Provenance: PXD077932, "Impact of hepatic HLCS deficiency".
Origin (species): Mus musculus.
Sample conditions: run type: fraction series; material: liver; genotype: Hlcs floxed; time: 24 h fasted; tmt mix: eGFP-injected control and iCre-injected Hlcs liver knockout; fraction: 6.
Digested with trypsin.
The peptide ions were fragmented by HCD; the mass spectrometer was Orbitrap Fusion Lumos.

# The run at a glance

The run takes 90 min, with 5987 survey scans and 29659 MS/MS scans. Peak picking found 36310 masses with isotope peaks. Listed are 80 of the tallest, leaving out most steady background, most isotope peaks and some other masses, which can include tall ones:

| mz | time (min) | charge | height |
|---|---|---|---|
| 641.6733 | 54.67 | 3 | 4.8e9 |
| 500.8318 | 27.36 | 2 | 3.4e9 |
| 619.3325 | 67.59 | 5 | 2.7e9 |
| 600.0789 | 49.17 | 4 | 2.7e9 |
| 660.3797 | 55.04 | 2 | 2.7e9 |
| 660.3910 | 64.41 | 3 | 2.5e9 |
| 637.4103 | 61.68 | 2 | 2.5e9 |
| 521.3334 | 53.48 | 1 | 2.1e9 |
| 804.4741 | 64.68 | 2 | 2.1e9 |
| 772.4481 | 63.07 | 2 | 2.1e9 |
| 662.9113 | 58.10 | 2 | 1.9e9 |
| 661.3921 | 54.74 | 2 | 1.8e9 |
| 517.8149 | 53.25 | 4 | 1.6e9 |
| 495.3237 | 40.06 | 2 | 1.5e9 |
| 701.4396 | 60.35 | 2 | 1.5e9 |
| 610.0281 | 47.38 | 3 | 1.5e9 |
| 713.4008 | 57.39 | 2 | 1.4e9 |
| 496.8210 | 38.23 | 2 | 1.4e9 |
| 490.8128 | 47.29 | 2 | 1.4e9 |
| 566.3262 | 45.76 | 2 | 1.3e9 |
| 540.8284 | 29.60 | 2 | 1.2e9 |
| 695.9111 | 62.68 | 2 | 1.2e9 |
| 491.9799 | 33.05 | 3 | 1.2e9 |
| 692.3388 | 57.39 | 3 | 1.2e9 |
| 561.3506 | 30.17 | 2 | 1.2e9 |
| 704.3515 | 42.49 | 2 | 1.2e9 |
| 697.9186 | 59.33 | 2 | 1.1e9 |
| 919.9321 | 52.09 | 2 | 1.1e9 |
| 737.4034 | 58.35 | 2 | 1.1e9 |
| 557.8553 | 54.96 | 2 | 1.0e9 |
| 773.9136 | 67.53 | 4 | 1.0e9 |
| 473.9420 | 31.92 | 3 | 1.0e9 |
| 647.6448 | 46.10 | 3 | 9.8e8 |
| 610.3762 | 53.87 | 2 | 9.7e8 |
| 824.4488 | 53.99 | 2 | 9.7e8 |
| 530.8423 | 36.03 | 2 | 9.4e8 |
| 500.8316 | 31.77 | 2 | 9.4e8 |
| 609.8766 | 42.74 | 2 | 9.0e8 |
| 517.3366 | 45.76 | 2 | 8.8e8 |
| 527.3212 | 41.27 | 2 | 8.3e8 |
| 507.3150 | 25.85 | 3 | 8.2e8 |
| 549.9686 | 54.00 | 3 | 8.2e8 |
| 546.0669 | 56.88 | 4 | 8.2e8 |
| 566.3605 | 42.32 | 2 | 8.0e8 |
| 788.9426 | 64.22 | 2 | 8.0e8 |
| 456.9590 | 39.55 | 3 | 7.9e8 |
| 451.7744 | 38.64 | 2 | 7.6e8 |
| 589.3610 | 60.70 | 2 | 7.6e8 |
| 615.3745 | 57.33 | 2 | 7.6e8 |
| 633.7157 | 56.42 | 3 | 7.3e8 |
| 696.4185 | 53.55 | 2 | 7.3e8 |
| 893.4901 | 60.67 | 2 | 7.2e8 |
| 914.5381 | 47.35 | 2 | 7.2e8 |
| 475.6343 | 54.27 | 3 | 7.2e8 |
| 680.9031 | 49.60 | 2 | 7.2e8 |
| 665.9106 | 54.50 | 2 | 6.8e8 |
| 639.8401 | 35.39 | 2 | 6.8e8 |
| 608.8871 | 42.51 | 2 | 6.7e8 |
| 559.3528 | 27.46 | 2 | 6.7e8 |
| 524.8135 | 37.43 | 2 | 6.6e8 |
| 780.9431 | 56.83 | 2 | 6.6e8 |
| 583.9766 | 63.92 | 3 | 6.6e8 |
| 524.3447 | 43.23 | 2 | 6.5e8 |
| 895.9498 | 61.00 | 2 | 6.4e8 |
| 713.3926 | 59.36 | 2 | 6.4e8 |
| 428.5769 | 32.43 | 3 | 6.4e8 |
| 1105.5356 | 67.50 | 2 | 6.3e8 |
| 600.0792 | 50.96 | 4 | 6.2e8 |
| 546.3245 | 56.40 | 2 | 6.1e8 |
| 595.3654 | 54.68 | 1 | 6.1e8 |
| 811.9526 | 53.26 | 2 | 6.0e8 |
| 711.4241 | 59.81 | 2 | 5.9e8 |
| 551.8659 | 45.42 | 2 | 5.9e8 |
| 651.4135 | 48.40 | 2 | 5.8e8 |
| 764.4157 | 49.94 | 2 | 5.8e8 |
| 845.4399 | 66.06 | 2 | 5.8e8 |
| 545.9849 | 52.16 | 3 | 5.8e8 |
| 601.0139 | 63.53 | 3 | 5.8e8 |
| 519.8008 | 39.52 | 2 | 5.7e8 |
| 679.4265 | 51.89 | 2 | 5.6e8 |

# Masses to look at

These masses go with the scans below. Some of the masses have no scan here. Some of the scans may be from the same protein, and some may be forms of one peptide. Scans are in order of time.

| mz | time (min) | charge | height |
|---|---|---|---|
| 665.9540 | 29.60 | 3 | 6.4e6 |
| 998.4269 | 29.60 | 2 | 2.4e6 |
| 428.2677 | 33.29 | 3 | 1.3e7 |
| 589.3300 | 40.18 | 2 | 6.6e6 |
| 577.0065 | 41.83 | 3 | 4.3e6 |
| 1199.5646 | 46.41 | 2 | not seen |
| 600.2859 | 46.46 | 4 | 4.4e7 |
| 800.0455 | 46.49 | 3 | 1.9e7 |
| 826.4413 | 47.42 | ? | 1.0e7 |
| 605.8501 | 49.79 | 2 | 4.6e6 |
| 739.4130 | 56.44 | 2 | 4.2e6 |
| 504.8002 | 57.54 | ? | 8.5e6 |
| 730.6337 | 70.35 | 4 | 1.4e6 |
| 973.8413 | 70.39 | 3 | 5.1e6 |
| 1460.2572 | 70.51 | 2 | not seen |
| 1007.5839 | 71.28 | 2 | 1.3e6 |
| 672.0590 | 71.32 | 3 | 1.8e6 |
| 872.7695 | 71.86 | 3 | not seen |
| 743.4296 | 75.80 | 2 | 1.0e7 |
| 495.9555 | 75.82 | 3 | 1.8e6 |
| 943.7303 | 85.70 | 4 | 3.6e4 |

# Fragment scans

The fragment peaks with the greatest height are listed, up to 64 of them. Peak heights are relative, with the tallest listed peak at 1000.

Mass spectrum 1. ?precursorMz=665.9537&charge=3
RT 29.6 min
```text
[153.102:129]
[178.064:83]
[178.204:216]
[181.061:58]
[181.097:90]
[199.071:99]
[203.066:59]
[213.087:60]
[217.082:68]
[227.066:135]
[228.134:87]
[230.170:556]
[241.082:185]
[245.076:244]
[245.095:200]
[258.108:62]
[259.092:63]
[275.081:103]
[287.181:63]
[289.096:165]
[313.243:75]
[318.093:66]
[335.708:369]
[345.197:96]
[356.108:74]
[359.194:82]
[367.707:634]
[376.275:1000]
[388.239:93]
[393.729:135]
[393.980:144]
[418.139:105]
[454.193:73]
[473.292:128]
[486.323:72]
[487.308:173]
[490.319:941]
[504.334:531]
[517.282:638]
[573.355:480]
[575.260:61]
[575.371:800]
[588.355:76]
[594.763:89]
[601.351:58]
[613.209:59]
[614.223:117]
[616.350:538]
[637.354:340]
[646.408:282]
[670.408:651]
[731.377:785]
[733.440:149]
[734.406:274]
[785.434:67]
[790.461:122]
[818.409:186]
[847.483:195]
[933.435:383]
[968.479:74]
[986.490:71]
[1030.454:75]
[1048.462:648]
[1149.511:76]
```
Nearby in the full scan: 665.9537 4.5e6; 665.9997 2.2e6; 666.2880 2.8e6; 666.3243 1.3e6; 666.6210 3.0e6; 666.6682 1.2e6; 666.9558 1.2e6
Possible sequences:
1. EDLNC(cam)QEEEDPM(ox)NK(tmt)	probable, 90%
Source protein: Eukaryotic translation initiation factor 3 subunit G (Eif3g, Q9Z1D1)
Peak labels: a_2 217.082 | b_2-H2O 227.066 | cleaved tag 230.170 | b_2 245.076 | y_4-CH4SO++ 335.708 | y_4-NH3++ 359.194 | y_4++ 367.707 | y_1 376.275 | internal C(cam)QE 418.139 | b_4-H2O 454.193 | y_2-NH3 473.292 | y_2 490.319 | y_3-CH4SO 573.355 | b_5-H2O 614.223 | y_3 637.354 | y_4-CH4SO 670.408 | y_4 734.406 | y_5-CH4SO 785.434

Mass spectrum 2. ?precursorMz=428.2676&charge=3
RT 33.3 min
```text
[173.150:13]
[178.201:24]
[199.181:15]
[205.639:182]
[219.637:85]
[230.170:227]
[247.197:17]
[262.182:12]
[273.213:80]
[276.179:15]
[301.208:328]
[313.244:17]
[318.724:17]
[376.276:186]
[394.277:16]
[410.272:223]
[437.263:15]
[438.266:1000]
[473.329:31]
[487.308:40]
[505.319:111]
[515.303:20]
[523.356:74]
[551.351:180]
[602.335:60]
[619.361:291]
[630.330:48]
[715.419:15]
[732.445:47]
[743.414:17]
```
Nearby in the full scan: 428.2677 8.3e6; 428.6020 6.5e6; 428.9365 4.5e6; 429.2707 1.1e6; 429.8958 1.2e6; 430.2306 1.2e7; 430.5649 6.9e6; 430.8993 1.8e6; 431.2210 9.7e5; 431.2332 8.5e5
Possible sequences:
1. (tmt)-AHLINEK(tmt)	confident, 99%
Source protein: Major urinary protein 11 (Mup11, P04938) (or a close relative)
Peak labels: b_2++ 219.637 | cleaved tag 230.170 | a_1 273.213 | b_3++ 276.179 | b_1 301.208 | y_1 376.276 | a_2 410.272 | b_2 438.266 | y_2-H2O 487.308 | y_2 505.319 | a_3 523.356 | b_3 551.351 | y_3-NH3 602.335 | y_3 619.361 | y_4-NH3 715.419 | y_4 732.445

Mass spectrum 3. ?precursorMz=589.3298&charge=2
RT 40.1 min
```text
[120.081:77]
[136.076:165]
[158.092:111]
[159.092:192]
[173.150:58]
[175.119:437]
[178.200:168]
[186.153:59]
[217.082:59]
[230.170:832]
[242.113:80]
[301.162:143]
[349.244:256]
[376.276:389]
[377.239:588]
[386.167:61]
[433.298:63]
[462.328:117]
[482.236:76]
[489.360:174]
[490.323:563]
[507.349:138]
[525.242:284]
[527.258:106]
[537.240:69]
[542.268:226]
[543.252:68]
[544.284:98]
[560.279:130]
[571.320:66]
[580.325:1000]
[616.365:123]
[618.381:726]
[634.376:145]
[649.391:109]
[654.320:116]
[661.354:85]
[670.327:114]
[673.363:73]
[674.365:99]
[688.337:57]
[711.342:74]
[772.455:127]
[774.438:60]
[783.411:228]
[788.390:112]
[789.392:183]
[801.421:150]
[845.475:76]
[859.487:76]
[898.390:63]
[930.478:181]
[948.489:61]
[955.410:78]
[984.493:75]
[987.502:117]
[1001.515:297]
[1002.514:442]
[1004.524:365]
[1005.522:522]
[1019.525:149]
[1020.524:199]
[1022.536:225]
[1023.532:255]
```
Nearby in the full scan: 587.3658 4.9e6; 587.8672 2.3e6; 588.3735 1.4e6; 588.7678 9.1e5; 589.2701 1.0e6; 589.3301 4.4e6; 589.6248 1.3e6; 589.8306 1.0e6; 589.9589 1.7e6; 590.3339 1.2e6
Possible sequences: unidentified

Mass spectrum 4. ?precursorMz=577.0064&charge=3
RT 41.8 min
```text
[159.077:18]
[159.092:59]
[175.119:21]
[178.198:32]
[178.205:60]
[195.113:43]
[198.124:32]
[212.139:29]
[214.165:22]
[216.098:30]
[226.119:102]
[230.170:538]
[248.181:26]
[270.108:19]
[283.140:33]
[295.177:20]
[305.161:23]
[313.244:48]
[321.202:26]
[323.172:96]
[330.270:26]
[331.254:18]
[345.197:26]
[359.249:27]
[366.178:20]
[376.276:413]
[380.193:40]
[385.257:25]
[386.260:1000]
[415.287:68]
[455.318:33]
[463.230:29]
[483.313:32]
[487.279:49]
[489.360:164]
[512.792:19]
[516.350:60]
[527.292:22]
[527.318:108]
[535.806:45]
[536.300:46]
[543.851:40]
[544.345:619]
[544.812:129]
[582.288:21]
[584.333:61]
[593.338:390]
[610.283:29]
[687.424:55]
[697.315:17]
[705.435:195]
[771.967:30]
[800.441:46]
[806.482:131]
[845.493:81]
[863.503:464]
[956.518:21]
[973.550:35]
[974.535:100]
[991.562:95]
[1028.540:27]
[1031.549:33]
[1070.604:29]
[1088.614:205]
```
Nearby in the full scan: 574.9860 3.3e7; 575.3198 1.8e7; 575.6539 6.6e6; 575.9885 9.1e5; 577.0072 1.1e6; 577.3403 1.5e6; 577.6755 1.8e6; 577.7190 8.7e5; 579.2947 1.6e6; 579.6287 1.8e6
Possible sequences:
1. WK(tmt)PPQGTESIK(tmt)	confident, 99%
Source protein: Poly(U)-binding-splicing factor PUF60 (Puf60, Q3UEB3)
Peak labels: internal GT 159.077 | immonium W 159.092 | internal PP 195.113 | internal PQ-CO 198.124 | internal PQ 226.119 | cleaved tag 230.170 | internal PQG 283.140 | b_3++ 321.202 | internal PPQ 323.172 | y_1-NH3 359.249 | y_1 376.276 | internal PPQG 380.193 | internal K(tmt)P 455.318 | y_7-H2O++ 487.279 | y_2 489.360 | b_7++ 512.792 | a_2 516.350 | b_2-NH3 527.318 | y_8-H2O++ 535.806 | y_8-NH3++ 536.300 | b_2 544.345 | y_8++ 544.812 | y_9-H2O++ 584.333 | y_9++ 593.338 | internal PPQGTE 610.283 | y_4-H2O 687.424 | y_4 705.435 | y_10++ 771.967 | y_5 806.482 | y_6-H2O 845.493 | y_6 863.503 | y_7-H2O 973.550 | y_7-NH3 974.535 | y_7 991.562 | y_8-H2O 1070.604 | y_8 1088.614

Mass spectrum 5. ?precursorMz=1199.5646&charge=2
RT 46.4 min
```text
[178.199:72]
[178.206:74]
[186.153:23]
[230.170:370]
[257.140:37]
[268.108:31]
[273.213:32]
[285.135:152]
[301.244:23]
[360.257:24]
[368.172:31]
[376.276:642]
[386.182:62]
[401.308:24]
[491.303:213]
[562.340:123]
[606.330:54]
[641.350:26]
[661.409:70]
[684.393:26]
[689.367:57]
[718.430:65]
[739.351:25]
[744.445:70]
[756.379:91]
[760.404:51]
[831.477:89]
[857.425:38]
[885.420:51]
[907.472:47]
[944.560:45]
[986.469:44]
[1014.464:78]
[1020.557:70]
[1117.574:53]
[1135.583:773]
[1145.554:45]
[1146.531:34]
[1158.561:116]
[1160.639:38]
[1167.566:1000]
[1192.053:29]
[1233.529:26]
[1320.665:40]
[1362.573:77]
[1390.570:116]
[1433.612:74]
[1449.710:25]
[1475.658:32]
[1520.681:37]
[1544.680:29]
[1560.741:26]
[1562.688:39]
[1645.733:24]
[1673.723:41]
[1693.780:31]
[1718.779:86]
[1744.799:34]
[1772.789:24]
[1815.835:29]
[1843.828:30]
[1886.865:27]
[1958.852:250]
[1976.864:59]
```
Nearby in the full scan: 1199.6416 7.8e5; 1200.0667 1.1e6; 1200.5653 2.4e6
Possible sequences:
1. FHTVRDEEC(cam)SELSM(ox)VADK(tmt)	confident, 99%
Source protein: Major urinary protein 11 (Mup11, P04938) (or a close relative)
Peak labels: cleaved tag 230.170 | a_2 257.140 | b_2 285.135 | b_3-H2O 368.172 | y_1 376.276 | b_3 386.182 | y_2 491.303 | y_3 562.340 | b_5 641.350 | y_4 661.409 | b_6-NH3 739.351 | y_5-CH4SO 744.445 | b_6 756.379 | y_6-CH4SO 831.477 | a_7 857.425 | b_7 885.420 | y_7-CH4SO 944.560 | a_8 986.469 | b_8 1014.464 | y_9-CH4SO 1160.639 | prec-CH4SO++ 1167.566 | y_10-CH4SO 1320.665 | a_11 1362.573 | b_11 1390.570 | y_11-CH4SO 1449.710 | b_14-CH4SO 1673.723 | y_13-CH4SO 1693.780 | b_15-CH4SO 1772.789 | b_16-CH4SO 1843.828 | b_17-CH4SO 1958.852

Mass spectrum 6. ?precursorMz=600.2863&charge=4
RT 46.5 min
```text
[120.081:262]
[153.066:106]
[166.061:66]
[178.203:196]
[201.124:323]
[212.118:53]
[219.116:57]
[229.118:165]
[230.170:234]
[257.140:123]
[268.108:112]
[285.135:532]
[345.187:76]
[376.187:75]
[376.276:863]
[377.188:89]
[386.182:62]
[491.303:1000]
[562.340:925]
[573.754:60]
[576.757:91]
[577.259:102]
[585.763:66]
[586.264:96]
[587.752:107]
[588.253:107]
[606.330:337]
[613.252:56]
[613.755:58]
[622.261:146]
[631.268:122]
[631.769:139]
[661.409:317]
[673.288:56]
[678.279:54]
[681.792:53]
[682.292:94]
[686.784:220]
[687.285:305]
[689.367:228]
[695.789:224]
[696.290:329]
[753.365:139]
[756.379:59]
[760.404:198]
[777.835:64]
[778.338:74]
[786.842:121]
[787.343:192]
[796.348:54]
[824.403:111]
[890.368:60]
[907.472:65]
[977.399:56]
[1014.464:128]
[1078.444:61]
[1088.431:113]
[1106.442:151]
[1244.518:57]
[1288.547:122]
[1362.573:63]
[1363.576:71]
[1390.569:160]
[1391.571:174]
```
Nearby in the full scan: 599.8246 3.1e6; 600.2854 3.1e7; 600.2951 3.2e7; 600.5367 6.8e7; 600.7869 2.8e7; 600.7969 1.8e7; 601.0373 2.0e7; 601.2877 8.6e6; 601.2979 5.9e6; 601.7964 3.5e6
The same neutral mass as scan 5, in a different charge state and at about the same time. The peaks in common include that scan's b_3, b_6, b_8, b_11, y_1, y_2, y_3 and y_4.
Possible sequences:
1. FHTVRDEEC(cam)SELSM(ox)VADK(tmt)	confident, 99%
Source protein: Major urinary protein 11 (Mup11, P04938) (or a close relative)
Peak labels: immonium F 120.081 | internal TV 201.124 | cleaved tag 230.170 | a_2 257.140 | b_2 285.135 | y_1 376.276 | b_3 386.182 | y_2 491.303 | y_3 562.340 | b_9++ 587.752 | b_9++ iso1 588.253 | b_10-H2O++ 622.261 | b_10++ 631.268 | b_10++ iso1 631.769 | y_4 661.409 | b_11-H2O++ 686.784 | b_11-H2O++ iso1 687.285 | b_11++ 695.789 | b_11++ iso1 696.290 | b_6 756.379 | b_13-H2O++ 786.842 | b_13-H2O++ iso1 787.343 | b_8 1014.464 | a_11 1362.573 | a_11 iso1 1363.576 | b_11 1390.569 | b_11 iso1 1391.571

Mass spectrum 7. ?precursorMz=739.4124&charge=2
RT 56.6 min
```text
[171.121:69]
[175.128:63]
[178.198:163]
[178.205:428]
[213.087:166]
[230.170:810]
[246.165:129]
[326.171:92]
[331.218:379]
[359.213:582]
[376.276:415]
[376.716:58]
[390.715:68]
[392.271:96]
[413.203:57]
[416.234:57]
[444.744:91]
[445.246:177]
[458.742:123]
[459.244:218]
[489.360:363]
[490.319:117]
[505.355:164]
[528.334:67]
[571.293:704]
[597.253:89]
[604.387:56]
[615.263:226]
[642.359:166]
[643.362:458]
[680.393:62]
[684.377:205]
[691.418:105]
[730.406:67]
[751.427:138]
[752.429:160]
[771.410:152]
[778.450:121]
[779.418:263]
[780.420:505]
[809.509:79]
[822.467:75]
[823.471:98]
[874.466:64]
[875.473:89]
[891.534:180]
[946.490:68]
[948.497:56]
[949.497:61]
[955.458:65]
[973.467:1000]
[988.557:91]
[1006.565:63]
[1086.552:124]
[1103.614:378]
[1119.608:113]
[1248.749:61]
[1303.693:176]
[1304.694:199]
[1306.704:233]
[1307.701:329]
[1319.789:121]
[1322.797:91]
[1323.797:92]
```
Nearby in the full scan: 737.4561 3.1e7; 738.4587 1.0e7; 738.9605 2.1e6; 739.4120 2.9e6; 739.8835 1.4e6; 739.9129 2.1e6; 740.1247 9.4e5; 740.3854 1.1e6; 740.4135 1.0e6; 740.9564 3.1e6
Possible sequences:
1. (tmt)-EP(ox)DLSSDIK(tmt)	likely, 70%
Source protein: Major urinary protein 11 (Mup11, P04938) (or a close relative), if the peptide is right
Peak labels: cleaved tag 230.170 | a_1 331.218 | b_1 359.213 | y_1 376.276 | y_2 489.360 | y_3 604.387 | y_4 691.418 | prec-H2O++ 730.406 | y_5 778.450 | y_6 891.534 | y_7-H2O 988.557 | y_7 1006.565 | y_8 1119.608

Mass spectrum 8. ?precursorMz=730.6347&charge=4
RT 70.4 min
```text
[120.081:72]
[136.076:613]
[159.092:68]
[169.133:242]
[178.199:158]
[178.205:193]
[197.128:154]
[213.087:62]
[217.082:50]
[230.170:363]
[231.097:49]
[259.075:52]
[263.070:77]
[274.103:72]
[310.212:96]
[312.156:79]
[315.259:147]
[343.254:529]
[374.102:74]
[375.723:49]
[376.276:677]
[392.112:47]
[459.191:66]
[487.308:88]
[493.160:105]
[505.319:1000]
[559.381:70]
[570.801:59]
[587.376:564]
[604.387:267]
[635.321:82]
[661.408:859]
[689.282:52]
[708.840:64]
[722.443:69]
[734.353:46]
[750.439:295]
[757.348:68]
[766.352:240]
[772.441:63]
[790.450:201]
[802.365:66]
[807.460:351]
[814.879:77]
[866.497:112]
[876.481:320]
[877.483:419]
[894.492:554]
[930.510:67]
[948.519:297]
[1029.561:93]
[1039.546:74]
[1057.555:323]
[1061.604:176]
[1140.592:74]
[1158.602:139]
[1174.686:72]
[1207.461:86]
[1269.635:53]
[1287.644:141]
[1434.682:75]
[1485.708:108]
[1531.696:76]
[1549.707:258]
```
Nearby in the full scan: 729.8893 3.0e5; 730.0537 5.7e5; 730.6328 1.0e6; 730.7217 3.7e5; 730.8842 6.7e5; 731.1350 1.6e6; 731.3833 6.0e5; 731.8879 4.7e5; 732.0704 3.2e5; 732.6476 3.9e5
Possible sequences:
1. (tmt)-IPFYGSYTEM(ox)DPVIIASEGVEK(tmt)	confident, 99%
Source protein: Signal recognition particle subunit SRP54 (Srp54, P14576)
Peak labels: immonium F 120.081 | immonium Y 136.076 | internal PV-CO 169.133 | internal PV 197.128 | internal DP 213.087 | internal SE 217.082 | cleaved tag 230.170 | internal TE 231.097 | internal M(ox)D 263.070 | internal SEG 274.103 | internal PVI 310.212 | internal DPV 312.156 | a_1 315.259 | b_1 343.254 | internal EM(ox)D-H2O 374.102 | y_1 376.276 | internal EM(ox)D 392.112 | internal M(ox)DPV 459.191 | y_2-H2O 487.308 | internal TEM(ox)D 493.160 | y_2 505.319 | a_3 559.381 | b_3 587.376 | y_3 604.387 | y_4 661.408 | a_4 722.443 | b_4 750.439 | y_5-H2O 772.441 | y_5 790.450 | b_5 807.460 | a_6 866.497 | b_6-H2O 876.481 | y_6 877.483 | b_6 894.492 | y_7-H2O 930.510 | y_7 948.519 | a_7 1029.561 | b_7-H2O 1039.546 | b_7 1057.555 | y_8 1061.604 | b_8-H2O 1140.592 | b_8 1158.602 | y_9 1174.686 | b_9-H2O 1269.635 | b_9 1287.644 | b_10 1434.682 | b_11-CH4SO 1485.708 | b_11-H2O 1531.696 | b_11 1549.707

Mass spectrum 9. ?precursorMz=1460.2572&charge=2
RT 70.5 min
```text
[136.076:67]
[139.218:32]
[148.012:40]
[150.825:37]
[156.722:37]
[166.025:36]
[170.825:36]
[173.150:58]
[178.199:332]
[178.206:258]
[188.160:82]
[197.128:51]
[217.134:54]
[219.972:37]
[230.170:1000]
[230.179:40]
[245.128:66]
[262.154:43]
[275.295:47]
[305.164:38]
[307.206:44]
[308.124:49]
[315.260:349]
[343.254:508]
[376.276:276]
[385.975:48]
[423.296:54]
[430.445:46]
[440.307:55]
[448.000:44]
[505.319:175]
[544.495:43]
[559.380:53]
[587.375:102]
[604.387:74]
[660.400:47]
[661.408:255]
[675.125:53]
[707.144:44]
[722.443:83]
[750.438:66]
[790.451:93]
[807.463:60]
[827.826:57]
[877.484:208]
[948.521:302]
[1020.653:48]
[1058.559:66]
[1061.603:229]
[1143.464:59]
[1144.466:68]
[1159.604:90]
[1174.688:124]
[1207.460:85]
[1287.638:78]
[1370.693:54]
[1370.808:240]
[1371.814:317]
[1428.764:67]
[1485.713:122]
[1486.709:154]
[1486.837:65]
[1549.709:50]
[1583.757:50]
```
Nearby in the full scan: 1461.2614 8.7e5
Same neutral mass as scan 8, at another charge and at about the same time. Shared peaks include that scan's y_2, y_3, y_4, y_5, y_6, y_7, y_8 and y_9.
Possible sequences:
1. (tmt)-IPFYGSYTEM(ox)DPVIIASEGVEK(tmt)	confident, 99%
Source protein: Signal recognition particle subunit SRP54 (Srp54, P14576)
Peak labels: immonium Y 136.076 | internal PV 197.128 | internal PF-CO 217.134 | cleaved tag 230.170 | internal PF 245.128 | internal YGS 308.124 | a_1 315.260 | b_1 343.254 | y_1 376.276 | internal PVII 423.296 | b_2 440.307 | y_2 505.319 | a_3 559.380 | b_3 587.375 | y_3 604.387 | y_4 661.408 | a_4 722.443 | b_4 750.438 | y_5 790.451 | b_5 807.463 | y_6 877.484 | y_7 948.521 | y_8 1061.603 | y_9 1174.688 | b_9 1287.638 | b_10-CH4SO 1370.693 | y_11 1370.808 | y_11 iso1 1371.814 | b_11-CH4SO 1485.713 | b_11-CH4SO iso1 1486.709 | b_11 1549.709

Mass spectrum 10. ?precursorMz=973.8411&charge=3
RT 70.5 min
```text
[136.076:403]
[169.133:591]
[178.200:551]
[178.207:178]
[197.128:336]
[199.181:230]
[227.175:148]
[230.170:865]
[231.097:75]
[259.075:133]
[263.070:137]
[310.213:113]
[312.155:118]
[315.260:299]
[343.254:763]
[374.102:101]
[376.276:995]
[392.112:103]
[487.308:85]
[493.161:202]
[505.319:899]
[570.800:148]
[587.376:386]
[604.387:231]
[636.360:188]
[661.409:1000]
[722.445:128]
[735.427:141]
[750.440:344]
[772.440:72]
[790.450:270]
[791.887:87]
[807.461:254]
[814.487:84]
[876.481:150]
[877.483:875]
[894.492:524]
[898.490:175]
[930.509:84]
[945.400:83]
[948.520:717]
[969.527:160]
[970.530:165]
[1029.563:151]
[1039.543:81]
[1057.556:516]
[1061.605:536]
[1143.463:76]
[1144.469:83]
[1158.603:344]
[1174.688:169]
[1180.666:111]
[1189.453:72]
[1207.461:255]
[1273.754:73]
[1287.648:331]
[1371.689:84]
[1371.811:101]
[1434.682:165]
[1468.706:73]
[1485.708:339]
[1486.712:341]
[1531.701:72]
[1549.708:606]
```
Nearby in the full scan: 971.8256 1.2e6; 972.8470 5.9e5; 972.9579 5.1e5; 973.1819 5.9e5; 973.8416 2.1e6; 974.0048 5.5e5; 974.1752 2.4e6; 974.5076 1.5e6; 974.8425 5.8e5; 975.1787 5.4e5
Same neutral mass as scan 9, in a different charge state and at about the same time. Shared peaks include scan 9's y_2, y_3, y_4, y_5, y_6, y_7, y_8 and y_9.
Possible sequences:
1. (tmt)-IPFYGSYTEM(ox)DPVIIASEGVEK(tmt)	confident, 99%
Source protein: Signal recognition particle subunit SRP54 (Srp54, P14576)
Peak labels: immonium Y 136.076 | internal PV-CO 169.133 | internal PV 197.128 | internal II-CO 199.181 | internal II 227.175 | cleaved tag 230.170 | internal TE 231.097 | internal M(ox)D 263.070 | internal PVI 310.213 | internal DPV 312.155 | a_1 315.260 | b_1 343.254 | internal EM(ox)D-H2O 374.102 | y_1 376.276 | internal EM(ox)D 392.112 | y_2-H2O 487.308 | internal TEM(ox)D 493.161 | y_2 505.319 | b_3 587.376 | y_3 604.387 | y_4 661.409 | a_4 722.445 | b_4 750.440 | y_5-H2O 772.440 | y_5 790.450 | b_5 807.461 | b_6-H2O 876.481 | y_6 877.483 | b_6 894.492 | y_7-H2O 930.509 | y_7 948.520 | a_7 1029.563 | b_7-H2O 1039.543 | b_7 1057.556 | y_8 1061.605 | b_8 1158.603 | y_9 1174.688 | y_10 1273.754 | b_9 1287.648 | b_10 1434.682 | b_11-CH4SO 1485.708 | b_11-CH4SO iso1 1486.712 | b_11-H2O 1531.701 | b_11 1549.708

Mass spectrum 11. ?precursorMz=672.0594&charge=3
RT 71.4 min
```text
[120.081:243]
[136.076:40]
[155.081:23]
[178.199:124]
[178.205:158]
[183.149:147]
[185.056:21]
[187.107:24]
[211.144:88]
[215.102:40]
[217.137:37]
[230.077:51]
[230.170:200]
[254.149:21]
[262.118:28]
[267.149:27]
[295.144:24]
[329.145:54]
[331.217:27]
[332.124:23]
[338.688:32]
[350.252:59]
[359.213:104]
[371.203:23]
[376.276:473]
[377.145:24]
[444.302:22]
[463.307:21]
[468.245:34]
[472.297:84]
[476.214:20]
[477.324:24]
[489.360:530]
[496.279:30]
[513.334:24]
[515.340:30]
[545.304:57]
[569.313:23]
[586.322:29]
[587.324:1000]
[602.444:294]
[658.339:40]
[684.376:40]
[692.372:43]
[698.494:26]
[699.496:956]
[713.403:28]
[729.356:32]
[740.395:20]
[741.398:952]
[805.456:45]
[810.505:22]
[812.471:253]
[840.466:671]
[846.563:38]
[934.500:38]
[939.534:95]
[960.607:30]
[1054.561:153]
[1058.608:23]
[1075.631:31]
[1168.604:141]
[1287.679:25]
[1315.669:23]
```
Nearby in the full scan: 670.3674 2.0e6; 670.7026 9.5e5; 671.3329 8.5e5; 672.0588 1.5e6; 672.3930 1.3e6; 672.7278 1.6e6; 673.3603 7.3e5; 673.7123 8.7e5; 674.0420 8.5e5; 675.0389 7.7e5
Possible sequences:
1. (tmt)-ELDPGVVDNFPLLK(tmt)	confident, 99%
Source protein: Glutathione S-transferase A3 (Gsta3, P30115)
Peak labels: immonium F 120.081 | internal PG 155.081 | internal PL-CO 183.149 | internal VD-CO 187.107 | internal PL 211.144 | internal VD 215.102 | internal DN 230.077 | cleaved tag 230.170 | internal PGV 254.149 | internal NF 262.118 | internal VDN 329.145 | a_1 331.217 | y_4++ 350.252 | b_1 359.213 | y_1 376.276 | internal DNF 377.145 | a_2 444.302 | internal PGVVD 468.245 | b_2 472.297 | internal VDNF 476.214 | y_2 489.360 | b_3-H2O 569.313 | b_3 587.324 | y_3 602.444 | b_4 684.376 | y_4 699.496 | a_5 713.403 | b_5 741.398 | a_6 812.471 | b_6 840.466 | y_5 846.563 | b_7 939.534 | y_6 960.607 | b_8 1054.561 | y_7-NH3 1058.608 | y_7 1075.631 | b_9 1168.604 | a_10 1287.679 | b_10 1315.669

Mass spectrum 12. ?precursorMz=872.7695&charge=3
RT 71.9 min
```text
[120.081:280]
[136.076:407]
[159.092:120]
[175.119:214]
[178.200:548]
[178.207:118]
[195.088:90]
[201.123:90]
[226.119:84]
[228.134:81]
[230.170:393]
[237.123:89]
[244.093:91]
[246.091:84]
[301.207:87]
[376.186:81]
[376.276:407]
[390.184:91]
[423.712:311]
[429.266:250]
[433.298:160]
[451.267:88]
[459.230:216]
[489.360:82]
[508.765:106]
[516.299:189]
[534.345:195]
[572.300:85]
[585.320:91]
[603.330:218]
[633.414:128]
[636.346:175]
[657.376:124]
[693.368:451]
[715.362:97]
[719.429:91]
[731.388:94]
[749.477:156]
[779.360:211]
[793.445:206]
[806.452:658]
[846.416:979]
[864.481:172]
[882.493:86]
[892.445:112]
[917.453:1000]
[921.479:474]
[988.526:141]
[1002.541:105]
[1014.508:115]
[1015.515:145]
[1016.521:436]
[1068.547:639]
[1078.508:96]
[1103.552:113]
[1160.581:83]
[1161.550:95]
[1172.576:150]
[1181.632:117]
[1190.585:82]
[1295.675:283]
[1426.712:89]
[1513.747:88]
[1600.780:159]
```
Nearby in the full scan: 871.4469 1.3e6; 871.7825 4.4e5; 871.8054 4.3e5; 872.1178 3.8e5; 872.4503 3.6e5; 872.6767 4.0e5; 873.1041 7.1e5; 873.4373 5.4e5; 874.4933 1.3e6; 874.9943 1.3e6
Possible sequences:
1. (tmt)-AQSSQDAVSSMNLFDLGGQYLR	confident, 99%
Source protein: Poly(U)-binding-splicing factor PUF60 (Puf60, Q3UEB3)
Peak labels: immonium F 120.081 | immonium Y 136.076 | y_1 175.119 | internal NL 228.134 | cleaved tag 230.170 | internal QD 244.093 | internal MN 246.091 | b_1 301.207 | internal LFD 376.186 | b_2 429.266 | y_3 451.267 | b_3 516.299 | b_4-H2O 585.320 | b_4 603.330 | y_5 636.346 | y_6 693.368 | b_5 731.388 | y_7 806.452 | b_6 846.416 | b_7 917.453 | y_8 921.479 | a_8 988.526 | b_8 1016.521 | y_9 1068.547 | b_9 1103.552 | b_10-H2O 1172.576 | y_10 1181.632 | b_10 1190.585 | y_11 1295.675 | y_12 1426.712 | y_13 1513.747 | y_14 1600.780

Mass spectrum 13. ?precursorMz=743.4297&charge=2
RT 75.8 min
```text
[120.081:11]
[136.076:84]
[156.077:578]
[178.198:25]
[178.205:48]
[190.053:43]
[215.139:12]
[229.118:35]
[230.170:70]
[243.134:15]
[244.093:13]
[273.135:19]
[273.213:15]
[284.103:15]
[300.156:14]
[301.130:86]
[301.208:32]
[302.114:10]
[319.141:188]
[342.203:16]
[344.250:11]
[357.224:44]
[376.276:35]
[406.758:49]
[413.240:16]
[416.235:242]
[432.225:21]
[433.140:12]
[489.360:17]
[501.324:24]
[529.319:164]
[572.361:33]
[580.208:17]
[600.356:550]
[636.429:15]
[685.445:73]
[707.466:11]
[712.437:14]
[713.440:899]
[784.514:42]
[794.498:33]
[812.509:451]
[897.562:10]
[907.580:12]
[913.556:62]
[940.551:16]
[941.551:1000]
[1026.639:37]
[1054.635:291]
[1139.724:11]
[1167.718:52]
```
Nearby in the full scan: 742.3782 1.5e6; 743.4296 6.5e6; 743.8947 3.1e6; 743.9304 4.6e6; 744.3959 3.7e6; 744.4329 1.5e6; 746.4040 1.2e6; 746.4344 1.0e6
Possible sequences:
1. (tmt)-ADIALVELLYH	confident, 99%
Source protein: Glutathione S-transferase A3 (Gsta3, P30115)
Peak labels: immonium Y 136.076 | y_1 156.077 | internal EL-CO 215.139 | internal DI 229.118 | cleaved tag 230.170 | internal EL 243.134 | a_1 273.213 | internal DIA 300.156 | y_2-H2O 301.130 | b_1 301.208 | y_2 319.141 | internal LVE 342.203 | internal DIAL 413.240 | b_2 416.235 | y_3 432.225 | a_3 501.324 | b_3 529.319 | a_4 572.361 | b_4 600.356 | a_5 685.445 | b_5 713.440 | a_6 784.514 | b_6-H2O 794.498 | b_6 812.509 | a_7 913.556 | b_7 941.551 | a_8 1026.639 | b_8 1054.635 | a_9 1139.724 | b_9 1167.718

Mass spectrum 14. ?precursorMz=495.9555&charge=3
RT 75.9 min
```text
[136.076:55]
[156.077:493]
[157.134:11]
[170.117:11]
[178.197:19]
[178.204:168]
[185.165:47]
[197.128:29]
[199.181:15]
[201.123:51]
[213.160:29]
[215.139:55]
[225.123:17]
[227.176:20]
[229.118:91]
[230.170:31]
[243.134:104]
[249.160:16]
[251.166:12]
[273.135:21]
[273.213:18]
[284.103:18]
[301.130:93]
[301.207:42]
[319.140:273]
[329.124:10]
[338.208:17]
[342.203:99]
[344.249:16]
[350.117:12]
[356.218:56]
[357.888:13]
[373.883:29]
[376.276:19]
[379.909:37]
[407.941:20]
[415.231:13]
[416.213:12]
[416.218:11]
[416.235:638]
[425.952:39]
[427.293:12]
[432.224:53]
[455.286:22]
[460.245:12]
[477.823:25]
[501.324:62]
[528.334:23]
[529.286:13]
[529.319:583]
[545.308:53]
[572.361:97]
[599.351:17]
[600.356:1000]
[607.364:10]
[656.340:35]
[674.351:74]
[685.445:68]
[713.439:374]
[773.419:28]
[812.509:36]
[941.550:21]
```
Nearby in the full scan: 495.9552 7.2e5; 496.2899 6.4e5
The same neutral mass as scan 13, at another charge and at about the same time. Recurring here: scan 13's b_3, b_4, b_5, b_6, b_7, y_1, y_2 and y_3.
Possible sequences:
1. (tmt)-ADIALVELLYH	confident, 99%
Source protein: Glutathione S-transferase A3 (Gsta3, P30115)
Peak labels: immonium Y 136.076 | y_1 156.077 | internal LV-CO 185.165 | internal LL-CO 199.181 | internal DI-CO 201.123 | internal LV 213.160 | internal EL-CO 215.139 | internal EL-H2O 225.123 | internal LL 227.176 | internal DI 229.118 | cleaved tag 230.170 | internal EL 243.134 | a_1 273.213 | y_2-H2O 301.130 | b_1 301.207 | y_2 319.140 | internal ELL-H2O 338.208 | internal LVE 342.203 | internal ELL 356.218 | b_2 416.235 | y_3 432.224 | internal LVEL 455.286 | a_3 501.324 | b_3 529.319 | y_4 545.308 | a_4 572.361 | b_4 600.356 | y_5-H2O 656.340 | y_5 674.351 | a_5 685.445 | b_5 713.439 | y_6 773.419 | b_6 812.509 | b_7 941.550

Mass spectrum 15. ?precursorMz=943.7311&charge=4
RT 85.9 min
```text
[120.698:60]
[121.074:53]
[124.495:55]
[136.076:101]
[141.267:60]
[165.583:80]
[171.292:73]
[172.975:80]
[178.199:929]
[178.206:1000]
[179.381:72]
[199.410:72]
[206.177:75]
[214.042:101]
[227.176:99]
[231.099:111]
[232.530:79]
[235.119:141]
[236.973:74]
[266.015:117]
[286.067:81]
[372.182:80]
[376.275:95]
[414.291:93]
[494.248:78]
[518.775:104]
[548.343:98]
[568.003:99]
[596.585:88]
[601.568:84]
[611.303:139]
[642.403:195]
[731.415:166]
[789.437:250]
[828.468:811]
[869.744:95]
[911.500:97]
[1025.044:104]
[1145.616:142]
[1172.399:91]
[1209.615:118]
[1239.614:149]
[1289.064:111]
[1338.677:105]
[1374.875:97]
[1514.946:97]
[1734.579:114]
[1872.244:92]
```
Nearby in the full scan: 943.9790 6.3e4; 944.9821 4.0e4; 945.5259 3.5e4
Possible sequences:
1. (tmt)-AIIDM(ox)YTEGVADLEIMILYYPHM(ox)PPEEK(tmt)	probable, 85%
Source protein: Glutathione S-transferase A3 (Gsta3, P30115)
Peak labels: immonium Y 136.076 | y_1 376.275 | b_2 414.291 | b_4 642.403 | y_4 731.415 | b_5 789.437 | y_5 828.468 | y_6-CH4SO 911.500 | y_8-CH4SO 1145.616 | y_8 1209.615 | b_9 1239.614 | b_10 1338.677

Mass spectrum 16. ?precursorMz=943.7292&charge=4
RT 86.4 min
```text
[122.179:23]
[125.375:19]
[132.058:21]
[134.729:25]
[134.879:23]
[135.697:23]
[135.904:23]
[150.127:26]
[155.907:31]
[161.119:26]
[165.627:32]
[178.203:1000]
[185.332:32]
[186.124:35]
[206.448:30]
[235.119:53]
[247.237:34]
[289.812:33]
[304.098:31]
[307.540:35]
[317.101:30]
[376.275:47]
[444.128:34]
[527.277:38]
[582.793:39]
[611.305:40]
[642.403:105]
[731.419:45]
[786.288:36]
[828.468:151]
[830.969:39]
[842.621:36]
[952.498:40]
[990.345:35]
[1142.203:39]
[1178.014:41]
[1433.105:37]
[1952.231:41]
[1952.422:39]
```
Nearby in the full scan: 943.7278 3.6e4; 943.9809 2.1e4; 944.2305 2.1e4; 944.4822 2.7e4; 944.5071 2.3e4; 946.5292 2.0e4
Possible sequences:
1. (tmt)-AIIDM(ox)YTEGVADLEIMILYYPHM(ox)PPEEK(tmt)	unlikely, 30%
2. (tmt)-AIIDM(ox)YTEGVADLEIM(ox)ILYYPHMPPEEK(tmt)	unlikely, 30%
Source protein: Glutathione S-transferase A3 (Gsta3, P30115), if the peptide is right
Peak labels for the first candidate: y_1 376.275 | b_4 642.403 | y_4 731.419 | y_5 828.468 | b_6 952.498

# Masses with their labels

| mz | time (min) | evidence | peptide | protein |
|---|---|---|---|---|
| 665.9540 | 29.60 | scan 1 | EDLNC(cam)QEEEDPM(ox)NK(tmt) | Eif3g |
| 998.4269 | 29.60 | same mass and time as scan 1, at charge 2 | EDLNC(cam)QEEEDPM(ox)NK(tmt) | Eif3g |
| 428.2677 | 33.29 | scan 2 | (tmt)-AHLINEK(tmt) | Mup11 (or a close relative) |
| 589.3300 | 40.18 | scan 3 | unknown | - |
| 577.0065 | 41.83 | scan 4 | WK(tmt)PPQGTESIK(tmt) | Puf60 |
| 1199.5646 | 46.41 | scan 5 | FHTVRDEEC(cam)SELSM(ox)VADK(tmt) | Mup11 (or a close relative) |
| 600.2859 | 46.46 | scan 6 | FHTVRDEEC(cam)SELSM(ox)VADK(tmt) | Mup11 (or a close relative) |
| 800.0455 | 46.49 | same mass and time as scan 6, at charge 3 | FHTVRDEEC(cam)SELSM(ox)VADK(tmt) | Mup11 (or a close relative) |
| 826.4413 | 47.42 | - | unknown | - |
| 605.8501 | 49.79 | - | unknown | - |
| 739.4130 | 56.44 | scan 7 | (tmt)-EP(ox)DLSSDIK(tmt) (uncertain) | Mup11 (or a close relative), if the peptide is right |
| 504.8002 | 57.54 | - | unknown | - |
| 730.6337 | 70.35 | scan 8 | (tmt)-IPFYGSYTEM(ox)DPVIIASEGVEK(tmt) | Srp54 |
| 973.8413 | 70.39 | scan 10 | (tmt)-IPFYGSYTEM(ox)DPVIIASEGVEK(tmt) | Srp54 |
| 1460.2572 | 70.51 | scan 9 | (tmt)-IPFYGSYTEM(ox)DPVIIASEGVEK(tmt) | Srp54 |
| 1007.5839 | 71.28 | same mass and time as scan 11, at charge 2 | (tmt)-ELDPGVVDNFPLLK(tmt) | Gsta3 |
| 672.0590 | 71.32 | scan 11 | (tmt)-ELDPGVVDNFPLLK(tmt) | Gsta3 |
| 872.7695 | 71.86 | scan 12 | (tmt)-AQSSQDAVSSMNLFDLGGQYLR | Puf60 |
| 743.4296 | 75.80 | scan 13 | (tmt)-ADIALVELLYH | Gsta3 |
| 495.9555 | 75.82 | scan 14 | (tmt)-ADIALVELLYH | Gsta3 |
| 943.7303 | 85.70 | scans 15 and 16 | (tmt)-AIIDM(ox)YTEGVADLEIMILYYPHM(ox)PPEEK(tmt) | Gsta3 |

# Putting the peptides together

- Scans 2, 5 and 6: 2 peptides of Major urinary protein 11 (Mup11, P04938). These scans cover residues 75-92 and 122-128 of its 181 residues. Each could also come from a close relative. Scan 7 may belong here too.
- Scans 4 and 12: 2 peptides of Poly(U)-binding-splicing factor PUF60 (Puf60, Q3UEB3). These scans cover residues 38-48 and 282-303 of its 564 residues.
- Scans 11, 13, 14 and 15: 3 peptides of Glutathione S-transferase A3 (Gsta3, P30115). These scans cover residues 90-117, 156-166 and 169-182 of its 221 residues. Scan 16 may belong here too.